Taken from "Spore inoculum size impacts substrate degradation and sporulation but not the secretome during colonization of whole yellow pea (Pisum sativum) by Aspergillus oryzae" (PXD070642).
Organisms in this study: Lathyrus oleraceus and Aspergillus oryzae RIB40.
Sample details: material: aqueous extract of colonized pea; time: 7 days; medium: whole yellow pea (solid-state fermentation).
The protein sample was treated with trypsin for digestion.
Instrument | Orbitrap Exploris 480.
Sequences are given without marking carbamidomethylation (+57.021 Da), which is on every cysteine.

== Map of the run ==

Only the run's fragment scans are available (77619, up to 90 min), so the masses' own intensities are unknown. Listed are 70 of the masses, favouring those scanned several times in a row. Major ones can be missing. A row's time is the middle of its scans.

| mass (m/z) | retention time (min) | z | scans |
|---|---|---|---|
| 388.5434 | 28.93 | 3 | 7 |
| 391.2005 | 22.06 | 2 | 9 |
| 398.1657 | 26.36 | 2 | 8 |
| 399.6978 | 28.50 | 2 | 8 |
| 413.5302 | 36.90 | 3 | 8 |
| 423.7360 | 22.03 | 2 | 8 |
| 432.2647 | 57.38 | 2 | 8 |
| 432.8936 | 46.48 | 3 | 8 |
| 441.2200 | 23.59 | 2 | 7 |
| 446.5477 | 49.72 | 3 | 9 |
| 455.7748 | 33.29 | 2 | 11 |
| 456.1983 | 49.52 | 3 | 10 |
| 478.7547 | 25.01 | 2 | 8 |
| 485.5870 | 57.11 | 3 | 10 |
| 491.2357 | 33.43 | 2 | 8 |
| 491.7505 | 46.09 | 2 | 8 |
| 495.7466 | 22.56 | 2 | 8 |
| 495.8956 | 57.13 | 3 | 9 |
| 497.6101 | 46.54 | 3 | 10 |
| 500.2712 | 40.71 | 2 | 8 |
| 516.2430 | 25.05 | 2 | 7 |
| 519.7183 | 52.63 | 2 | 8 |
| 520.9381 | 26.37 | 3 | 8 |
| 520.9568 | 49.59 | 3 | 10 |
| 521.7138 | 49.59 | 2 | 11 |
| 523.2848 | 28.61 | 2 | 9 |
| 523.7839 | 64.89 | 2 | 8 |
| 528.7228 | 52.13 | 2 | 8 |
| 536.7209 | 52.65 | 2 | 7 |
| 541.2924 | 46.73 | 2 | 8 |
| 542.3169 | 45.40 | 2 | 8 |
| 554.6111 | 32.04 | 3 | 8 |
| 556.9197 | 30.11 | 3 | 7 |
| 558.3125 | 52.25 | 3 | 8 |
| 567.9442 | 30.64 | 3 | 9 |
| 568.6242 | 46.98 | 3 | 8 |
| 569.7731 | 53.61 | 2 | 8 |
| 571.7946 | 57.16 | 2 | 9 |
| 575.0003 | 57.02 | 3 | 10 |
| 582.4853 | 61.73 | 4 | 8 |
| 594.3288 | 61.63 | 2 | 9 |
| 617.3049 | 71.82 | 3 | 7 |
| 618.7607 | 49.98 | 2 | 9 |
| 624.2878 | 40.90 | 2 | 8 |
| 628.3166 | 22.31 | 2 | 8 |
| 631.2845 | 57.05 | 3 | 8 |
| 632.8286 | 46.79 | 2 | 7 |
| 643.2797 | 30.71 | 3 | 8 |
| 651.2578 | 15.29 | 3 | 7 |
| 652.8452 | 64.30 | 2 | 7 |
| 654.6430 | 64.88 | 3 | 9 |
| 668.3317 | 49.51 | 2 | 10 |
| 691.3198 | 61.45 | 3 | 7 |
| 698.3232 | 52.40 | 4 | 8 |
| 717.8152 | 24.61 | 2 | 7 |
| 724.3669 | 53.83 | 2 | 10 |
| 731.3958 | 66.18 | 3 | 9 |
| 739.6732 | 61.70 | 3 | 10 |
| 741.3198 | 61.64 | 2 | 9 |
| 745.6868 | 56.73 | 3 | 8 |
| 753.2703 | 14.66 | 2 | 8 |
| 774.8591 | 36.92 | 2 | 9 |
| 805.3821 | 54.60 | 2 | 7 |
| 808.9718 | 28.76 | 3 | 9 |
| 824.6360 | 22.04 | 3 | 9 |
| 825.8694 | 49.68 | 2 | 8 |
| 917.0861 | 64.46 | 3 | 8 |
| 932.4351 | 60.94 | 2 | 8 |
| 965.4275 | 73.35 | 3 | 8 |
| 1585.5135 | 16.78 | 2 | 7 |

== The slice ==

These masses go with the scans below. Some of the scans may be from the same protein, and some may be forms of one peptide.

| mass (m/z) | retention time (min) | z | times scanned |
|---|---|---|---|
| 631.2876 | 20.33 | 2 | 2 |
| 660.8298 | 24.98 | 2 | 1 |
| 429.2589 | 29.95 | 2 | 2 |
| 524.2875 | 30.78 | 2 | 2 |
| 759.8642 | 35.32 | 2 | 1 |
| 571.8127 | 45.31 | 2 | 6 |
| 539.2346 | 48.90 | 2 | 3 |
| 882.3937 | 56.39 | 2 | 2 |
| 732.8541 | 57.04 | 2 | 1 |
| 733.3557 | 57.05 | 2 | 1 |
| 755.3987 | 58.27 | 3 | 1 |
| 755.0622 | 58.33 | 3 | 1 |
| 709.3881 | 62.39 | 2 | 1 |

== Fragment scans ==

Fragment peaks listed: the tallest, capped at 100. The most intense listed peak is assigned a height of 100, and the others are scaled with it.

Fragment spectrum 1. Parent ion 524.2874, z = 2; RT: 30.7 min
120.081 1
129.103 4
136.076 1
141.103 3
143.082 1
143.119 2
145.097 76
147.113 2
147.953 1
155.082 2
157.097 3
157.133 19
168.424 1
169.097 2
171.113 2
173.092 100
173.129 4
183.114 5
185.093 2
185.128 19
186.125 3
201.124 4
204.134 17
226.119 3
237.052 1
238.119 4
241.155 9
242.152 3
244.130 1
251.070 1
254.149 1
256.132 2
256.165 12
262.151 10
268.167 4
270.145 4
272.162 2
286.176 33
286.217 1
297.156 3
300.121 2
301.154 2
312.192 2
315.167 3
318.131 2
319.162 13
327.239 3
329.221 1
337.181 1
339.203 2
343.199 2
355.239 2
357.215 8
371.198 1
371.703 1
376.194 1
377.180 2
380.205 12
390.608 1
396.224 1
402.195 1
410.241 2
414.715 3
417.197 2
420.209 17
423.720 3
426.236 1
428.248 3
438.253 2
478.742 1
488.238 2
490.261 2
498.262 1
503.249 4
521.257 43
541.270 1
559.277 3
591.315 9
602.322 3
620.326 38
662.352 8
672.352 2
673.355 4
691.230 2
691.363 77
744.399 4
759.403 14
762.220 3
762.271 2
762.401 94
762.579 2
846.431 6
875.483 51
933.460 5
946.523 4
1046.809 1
Peptide call: TALASLMANR (55%)
Protein: DNA, SC023 (AO090023000914, Q2UGA6), if the peptide is right
Peaks accounted for:
mz,ion
145.097,a(2)
155.082,b(2)-H2O
157.133,int(AL-CO)
173.092,b(2)
173.129,int(SL-CO)
183.114,int(SL-H2O)
185.128,int(AL)
201.124,int(SL)
254.149,int(LAS-H2O)
256.165,int(ALA)
268.167,b(3)-H2O
272.162,int(LAS)
286.176,b(3)
329.221,a(4)
337.181,y(6)-H2O++
339.203,b(4)-H2O
343.199,int(ALAS)
357.215,b(4)
426.236,b(5)-H2O
438.253,y(8)++
673.355,y(6)-H2O
691.363,y(6)
744.399,y(7)-H2O
759.403,b(8)
762.401,y(7)
875.483,y(8)
946.523,y(9)

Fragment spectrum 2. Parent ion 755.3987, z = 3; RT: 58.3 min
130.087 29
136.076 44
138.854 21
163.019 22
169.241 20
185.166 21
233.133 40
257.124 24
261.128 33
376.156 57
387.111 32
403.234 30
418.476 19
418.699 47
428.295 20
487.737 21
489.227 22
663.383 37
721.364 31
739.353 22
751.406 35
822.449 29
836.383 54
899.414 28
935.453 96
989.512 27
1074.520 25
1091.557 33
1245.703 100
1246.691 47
Peptide call: M[Oxidation]LDLAANATTPVQVAAHDAPIK as its M+1 isotope (90%)
Protein: WD40 repeat protein poxJ (AO090005001624, Q2UPI8)
Peaks accounted for:
mz,ion
130.087,y(1)-NH3
233.133,a(2)
257.124,int(AAN)
261.128,b(2)
376.156,b(3)
428.295,y(4)
751.406,y(7)
822.449,y(8)
1245.703,y(12)

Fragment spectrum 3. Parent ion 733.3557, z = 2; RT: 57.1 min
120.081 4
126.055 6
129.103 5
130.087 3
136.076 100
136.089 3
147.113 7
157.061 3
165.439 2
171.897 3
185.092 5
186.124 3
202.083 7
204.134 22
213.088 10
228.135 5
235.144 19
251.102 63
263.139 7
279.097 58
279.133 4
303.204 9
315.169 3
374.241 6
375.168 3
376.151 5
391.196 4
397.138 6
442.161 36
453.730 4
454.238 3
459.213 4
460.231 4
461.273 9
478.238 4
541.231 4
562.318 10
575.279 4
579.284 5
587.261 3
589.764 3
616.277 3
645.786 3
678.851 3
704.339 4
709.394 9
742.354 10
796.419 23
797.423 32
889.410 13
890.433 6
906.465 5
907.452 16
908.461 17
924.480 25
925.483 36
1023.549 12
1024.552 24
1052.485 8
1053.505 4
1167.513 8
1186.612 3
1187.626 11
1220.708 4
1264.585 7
Peptide call: DYYVQSFTSAVGK as its M+1 isotope (99%)
Protein: glycerophosphodiester phosphodiesterase (AO090001000113, Q2UP49)
Peaks accounted for:
mz,ion
120.081,immonium F
129.103,y(1)-H2O
130.087,y(1)-NH3
136.076,immonium Y
147.113,y(1)
186.124,y(2)-H2O
204.134,y(2)
228.135,int(VQ)
235.144,int(YV-CO)
251.102,a(2)
263.139,int(YV)
279.097,b(2)
303.204,y(3)
315.169,int(VQS)
374.241,y(4)
391.196,int(YVQ)
442.161,b(3)
461.273,y(5)
541.231,b(4)
562.318,y(6)
709.394,y(7)
796.419,y(8)
797.423,y(8) isotope
906.465,y(9)-H2O
907.452,y(9)-NH3
908.461,y(9)-NH3 isotope
924.480,y(9)
925.483,y(9) isotope
1023.549,y(10)
1024.552,y(10) isotope
1186.612,y(11)

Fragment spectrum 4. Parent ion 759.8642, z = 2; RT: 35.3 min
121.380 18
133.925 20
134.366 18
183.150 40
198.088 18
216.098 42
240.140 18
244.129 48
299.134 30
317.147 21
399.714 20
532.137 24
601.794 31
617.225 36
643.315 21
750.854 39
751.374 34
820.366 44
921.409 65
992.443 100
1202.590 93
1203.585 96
Peptide call: QSTPIATVECQER (90%)
Protein: WD40 repeat protein poxJ (AO090005001624, Q2UPI8)
Peaks accounted for:
mz,ion
198.088,b(2)-H2O
216.098,b(2)
299.134,b(3)-H2O
317.147,b(3)
601.794,y(10)++
643.315,y(11)-H2O++
750.854,parent-H2O++
820.366,y(6)
921.409,y(7)
992.443,y(8)
1202.590,y(10)
1203.585,y(10) isotope

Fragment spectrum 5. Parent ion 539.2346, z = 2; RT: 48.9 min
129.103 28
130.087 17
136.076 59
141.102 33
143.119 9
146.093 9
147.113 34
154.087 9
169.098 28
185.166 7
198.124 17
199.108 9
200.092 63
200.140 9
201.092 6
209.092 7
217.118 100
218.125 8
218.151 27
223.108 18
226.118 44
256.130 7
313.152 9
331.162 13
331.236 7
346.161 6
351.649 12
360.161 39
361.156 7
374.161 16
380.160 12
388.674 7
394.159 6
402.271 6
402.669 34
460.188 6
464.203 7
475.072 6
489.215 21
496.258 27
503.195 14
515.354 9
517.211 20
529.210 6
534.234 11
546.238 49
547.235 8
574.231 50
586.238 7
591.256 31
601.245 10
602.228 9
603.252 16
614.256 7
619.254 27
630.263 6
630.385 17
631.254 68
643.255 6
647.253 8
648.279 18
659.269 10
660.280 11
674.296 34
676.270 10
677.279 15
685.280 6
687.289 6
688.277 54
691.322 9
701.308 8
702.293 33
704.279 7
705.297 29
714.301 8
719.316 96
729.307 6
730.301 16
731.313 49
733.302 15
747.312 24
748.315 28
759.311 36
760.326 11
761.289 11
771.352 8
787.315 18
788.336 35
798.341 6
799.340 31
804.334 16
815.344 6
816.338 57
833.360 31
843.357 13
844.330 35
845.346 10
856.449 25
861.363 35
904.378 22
Peptide call: unassigned

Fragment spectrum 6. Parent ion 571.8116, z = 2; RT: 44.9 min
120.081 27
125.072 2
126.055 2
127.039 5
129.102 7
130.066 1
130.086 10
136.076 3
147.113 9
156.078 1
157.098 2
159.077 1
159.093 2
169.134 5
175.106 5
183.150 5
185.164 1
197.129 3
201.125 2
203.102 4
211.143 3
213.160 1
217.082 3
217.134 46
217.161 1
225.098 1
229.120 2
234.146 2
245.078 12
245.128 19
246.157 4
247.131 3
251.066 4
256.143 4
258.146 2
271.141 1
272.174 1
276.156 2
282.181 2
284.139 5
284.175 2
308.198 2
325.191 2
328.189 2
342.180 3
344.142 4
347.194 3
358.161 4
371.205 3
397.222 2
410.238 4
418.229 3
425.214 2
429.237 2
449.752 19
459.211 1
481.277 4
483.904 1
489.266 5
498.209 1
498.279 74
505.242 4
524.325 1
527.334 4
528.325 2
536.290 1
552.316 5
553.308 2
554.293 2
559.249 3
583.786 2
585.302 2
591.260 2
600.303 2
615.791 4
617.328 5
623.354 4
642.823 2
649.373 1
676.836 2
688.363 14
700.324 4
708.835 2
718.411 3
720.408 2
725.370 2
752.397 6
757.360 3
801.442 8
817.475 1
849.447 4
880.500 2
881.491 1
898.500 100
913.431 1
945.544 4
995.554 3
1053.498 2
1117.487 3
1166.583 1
Peptide call: FPPLAQAAAEK (99%)
Protein: glycerophosphodiester phosphodiesterase (AO090001000113, Q2UP49)
Peaks accounted for:
mz,ion
120.081,immonium F
129.102,y(1)-H2O
130.086,y(1)-NH3
147.113,y(1)
183.150,int(PL-CO)
211.143,int(PL)
217.134,a(2)
245.128,b(2)
258.146,y(2)-H2O
271.141,int(AQA)
276.156,y(2)
282.181,int(PLA)
308.198,int(PPL)
342.180,b(3)
347.194,y(3)
410.238,int(PLAQ)
418.229,y(4)
449.752,y(9)++
481.277,int(PLAQA)
489.266,y(5)
498.279,y(10)++
552.316,int(PLAQAA)
600.303,y(6)-NH3
617.328,y(6)
688.363,y(7)
801.442,y(8)
898.500,y(9)
995.554,y(10)
Looks chimeric with: TTPWLGM[Oxidation]NVDHDVSK (3+, m/z 572.60): b(2) 203.102, y(2) 234.146, y(5) 585.302, y(6) 700.324, y(8) 913.431, y(10) 1117.487

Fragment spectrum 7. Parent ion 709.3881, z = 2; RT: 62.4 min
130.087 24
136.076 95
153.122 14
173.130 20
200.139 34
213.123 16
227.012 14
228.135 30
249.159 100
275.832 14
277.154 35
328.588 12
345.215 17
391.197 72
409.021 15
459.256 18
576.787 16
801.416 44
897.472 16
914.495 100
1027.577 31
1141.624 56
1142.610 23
Peptide call: YINIINLDNPTK (99%)
Protein: WD40 repeat protein poxJ (AO090005001624, Q2UPI8)
Peaks accounted for:
mz,ion
130.087,y(1)-NH3
136.076,immonium Y
200.139,int(IN-CO)
228.135,int(IN)
249.159,a(2)
277.154,b(2)
345.215,y(3)
391.197,b(3)
459.256,y(4)
801.416,y(7)
897.472,y(8)-NH3
914.495,y(8)
1027.577,y(9)
1141.624,y(10)

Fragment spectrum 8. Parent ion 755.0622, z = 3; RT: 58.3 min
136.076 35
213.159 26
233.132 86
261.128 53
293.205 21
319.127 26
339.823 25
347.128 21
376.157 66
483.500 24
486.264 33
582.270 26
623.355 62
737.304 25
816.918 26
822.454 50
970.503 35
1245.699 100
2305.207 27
Peptide call: M[Oxidation]LDLAANATTPVQVAAHDAPIK (60%)
Protein: WD40 repeat protein poxJ (AO090005001624, Q2UPI8), if the peptide is right
Peaks accounted for:
mz,ion
233.132,a(2)
261.128,b(2)
376.157,b(3)
623.355,y(12)++
822.454,y(8)
1245.699,y(12)

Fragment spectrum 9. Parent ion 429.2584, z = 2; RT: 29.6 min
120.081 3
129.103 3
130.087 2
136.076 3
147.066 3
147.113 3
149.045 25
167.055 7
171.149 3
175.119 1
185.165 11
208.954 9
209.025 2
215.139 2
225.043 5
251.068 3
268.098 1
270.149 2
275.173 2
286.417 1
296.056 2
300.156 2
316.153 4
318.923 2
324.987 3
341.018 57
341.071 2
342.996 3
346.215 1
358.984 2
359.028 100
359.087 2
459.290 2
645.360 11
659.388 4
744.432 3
Peptide call: IVDALAQK (90%)
Protein: glycerophosphodiester phosphodiesterase (AO090001000113, Q2UP49)
Peaks accounted for:
mz,ion
129.103,y(1)-H2O
130.087,y(1)-NH3
147.113,y(1)
185.165,a(2)
275.173,y(2)
346.215,y(3)
459.290,y(4)
645.360,y(6)
744.432,y(7)

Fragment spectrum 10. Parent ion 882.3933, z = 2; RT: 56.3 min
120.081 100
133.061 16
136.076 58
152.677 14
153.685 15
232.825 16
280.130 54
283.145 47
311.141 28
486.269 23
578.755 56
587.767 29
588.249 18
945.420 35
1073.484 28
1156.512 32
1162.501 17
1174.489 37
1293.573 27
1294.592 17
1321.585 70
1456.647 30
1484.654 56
Peptide call: no confident match

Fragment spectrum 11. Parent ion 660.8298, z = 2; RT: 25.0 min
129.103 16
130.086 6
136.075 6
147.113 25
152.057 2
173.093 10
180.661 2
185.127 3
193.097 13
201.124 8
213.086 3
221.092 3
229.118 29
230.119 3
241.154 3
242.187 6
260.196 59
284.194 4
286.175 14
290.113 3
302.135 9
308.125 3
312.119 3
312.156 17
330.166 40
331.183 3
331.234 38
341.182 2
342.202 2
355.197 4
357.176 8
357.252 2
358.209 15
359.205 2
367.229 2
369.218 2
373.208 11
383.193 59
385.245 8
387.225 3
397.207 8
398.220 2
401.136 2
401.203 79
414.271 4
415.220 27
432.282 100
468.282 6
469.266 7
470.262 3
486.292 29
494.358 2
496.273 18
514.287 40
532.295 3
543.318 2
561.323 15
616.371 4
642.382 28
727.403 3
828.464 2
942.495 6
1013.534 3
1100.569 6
Peptide call: GYSANTQQLPNK (90%)
Protein: WD40 repeat protein poxJ (AO090005001624, Q2UPI8)
Peaks accounted for:
mz,ion
129.103,y(1)-H2O
130.086,y(1)-NH3
136.075,immonium Y
147.113,y(1)
193.097,a(2)
221.092,b(2)
290.113,b(3)-H2O
308.125,b(3)
341.182,y(3)-NH3
358.209,y(3)
727.403,y(6)
828.464,y(7)
942.495,y(8)
1013.534,y(9)
1100.569,y(10)

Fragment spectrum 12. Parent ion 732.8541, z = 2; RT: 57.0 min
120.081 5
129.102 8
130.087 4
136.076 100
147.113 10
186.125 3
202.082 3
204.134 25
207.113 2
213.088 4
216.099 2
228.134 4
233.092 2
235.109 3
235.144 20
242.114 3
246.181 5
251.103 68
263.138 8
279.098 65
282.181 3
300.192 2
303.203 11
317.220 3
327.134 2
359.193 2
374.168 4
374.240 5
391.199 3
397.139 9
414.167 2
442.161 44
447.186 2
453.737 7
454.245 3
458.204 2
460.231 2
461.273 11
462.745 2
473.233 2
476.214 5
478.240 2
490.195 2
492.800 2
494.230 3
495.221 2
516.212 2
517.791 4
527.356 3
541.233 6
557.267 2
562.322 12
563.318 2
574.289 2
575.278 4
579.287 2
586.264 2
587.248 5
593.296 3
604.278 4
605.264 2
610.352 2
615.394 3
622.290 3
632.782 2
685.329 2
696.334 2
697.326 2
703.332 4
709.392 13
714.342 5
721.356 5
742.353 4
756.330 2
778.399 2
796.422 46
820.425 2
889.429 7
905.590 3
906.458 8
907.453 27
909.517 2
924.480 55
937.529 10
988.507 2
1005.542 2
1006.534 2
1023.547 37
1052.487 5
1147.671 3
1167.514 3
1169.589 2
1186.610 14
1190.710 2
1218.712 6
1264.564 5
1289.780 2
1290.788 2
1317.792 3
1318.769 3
Peptide call: DYYVQSFTSAVGK (99%)
Protein: glycerophosphodiester phosphodiesterase (AO090001000113, Q2UP49)
Peaks accounted for:
mz,ion
120.081,immonium F
129.102,y(1)-H2O
130.087,y(1)-NH3
136.076,immonium Y
147.113,y(1)
186.125,y(2)-H2O
204.134,y(2)
207.113,int(SF-CO)
216.099,int(QS)
228.134,int(VQ)
235.109,int(SF)
235.144,int(YV-CO)
251.103,a(2)
263.138,int(YV)
279.098,b(2)
303.203,y(3)
327.134,int(YY)
359.193,int(TSAV)
374.240,y(4)
391.199,int(YVQ)
414.167,a(3)
442.161,b(3)
453.737,y(9)-H2O++
461.273,y(5)
462.745,y(9)++
541.233,b(4)
562.322,y(6)
709.392,y(7)
796.422,y(8)
907.453,y(9)-NH3
924.480,y(9)
1005.542,y(10)-H2O
1023.547,y(10)
1169.589,y(11)-NH3
1186.610,y(11)

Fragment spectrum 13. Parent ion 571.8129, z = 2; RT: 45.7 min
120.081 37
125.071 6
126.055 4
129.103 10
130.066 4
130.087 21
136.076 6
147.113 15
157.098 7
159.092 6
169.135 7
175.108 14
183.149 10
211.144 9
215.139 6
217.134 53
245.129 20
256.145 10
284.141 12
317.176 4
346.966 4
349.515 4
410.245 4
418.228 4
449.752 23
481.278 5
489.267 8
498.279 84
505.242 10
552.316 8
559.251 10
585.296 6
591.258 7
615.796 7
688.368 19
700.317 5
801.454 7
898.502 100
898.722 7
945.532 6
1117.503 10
The same precursor as scan 6. Shared peaks include that scan's y(1), y(4), y(5), y(7), y(8), y(9), y(9)++ and y(10)++.
Peptide call: FPPLAQAAAEK (99%)
Protein: glycerophosphodiester phosphodiesterase (AO090001000113, Q2UP49)
Peaks accounted for:
mz,ion
120.081,immonium F
129.103,y(1)-H2O
130.087,y(1)-NH3
147.113,y(1)
183.149,int(PL-CO)
211.144,int(PL)
217.134,a(2)
245.129,b(2)
418.228,y(4)
449.752,y(9)++
481.278,int(PLAQA)
489.267,y(5)
498.279,y(10)++
552.316,int(PLAQAA)
688.368,y(7)
801.454,y(8)
898.502,y(9)

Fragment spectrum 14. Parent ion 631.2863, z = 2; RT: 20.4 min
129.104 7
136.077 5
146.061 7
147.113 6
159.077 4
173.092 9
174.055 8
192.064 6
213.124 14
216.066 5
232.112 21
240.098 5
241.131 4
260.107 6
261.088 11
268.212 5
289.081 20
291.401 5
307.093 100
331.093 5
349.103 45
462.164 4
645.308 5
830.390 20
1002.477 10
Peptide call: CVTAPSGPCGQK (60%)
Protein: DNA, SC020 (AO090020000514, Q2U431), if the peptide is right
Peaks accounted for:
mz,ion
129.104,y(1)-H2O
147.113,y(1)
232.112,a(2)
260.107,b(2)
830.390,y(8)
1002.477,y(10)

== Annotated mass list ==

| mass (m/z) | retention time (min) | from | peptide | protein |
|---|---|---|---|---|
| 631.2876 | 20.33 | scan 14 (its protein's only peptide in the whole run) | CVTAPSGPCGQK (uncertain) | DNA, SC020 (Q2U431), if the peptide is right (rests on one peptide) |
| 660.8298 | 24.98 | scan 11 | GYSANTQQLPNK | WD40 repeat protein poxJ (Q2UPI8) |
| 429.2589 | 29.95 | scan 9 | IVDALAQK | glycerophosphodiester phosphodiesterase (Q2UP49) |
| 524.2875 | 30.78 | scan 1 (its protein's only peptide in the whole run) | TALASLMANR (uncertain) | DNA, SC023 (Q2UGA6), if the peptide is right (rests on one peptide) |
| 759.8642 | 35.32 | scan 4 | QSTPIATVECQER | WD40 repeat protein poxJ (Q2UPI8) |
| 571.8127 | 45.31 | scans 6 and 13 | FPPLAQAAAEK | glycerophosphodiester phosphodiesterase (Q2UP49) |
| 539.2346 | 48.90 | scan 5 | unassigned | - |
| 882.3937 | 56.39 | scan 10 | unassigned | - |
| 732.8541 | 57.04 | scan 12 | DYYVQSFTSAVGK | glycerophosphodiester phosphodiesterase (Q2UP49) |
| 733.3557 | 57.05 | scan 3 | DYYVQSFTSAVGK as its M+1 isotope | glycerophosphodiester phosphodiesterase (Q2UP49) |
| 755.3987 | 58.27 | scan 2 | M[Oxidation]LDLAANATTPVQVAAHDAPIK as its M+1 isotope | WD40 repeat protein poxJ (Q2UPI8) |
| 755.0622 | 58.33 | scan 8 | M[Oxidation]LDLAANATTPVQVAAHDAPIK (uncertain) | WD40 repeat protein poxJ (Q2UPI8), if the peptide is right |
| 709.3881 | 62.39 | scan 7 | YINIINLDNPTK | WD40 repeat protein poxJ (Q2UPI8) |

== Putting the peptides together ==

- Scans 2, 4, 7 and 11: 4 peptides of WD40 repeat protein poxJ (AO090005001624, Q2UPI8). These scans cover residues 104-125, 156-168, 187-198 and 332-343 of its 363 residues. Scan 8 may belong here too.
- Scans 3, 6, 9, 12 and 13: 3 peptides of glycerophosphodiester phosphodiesterase (AO090001000113, Q2UP49). These scans cover residues 354-377 and 384-391 of its 415 residues.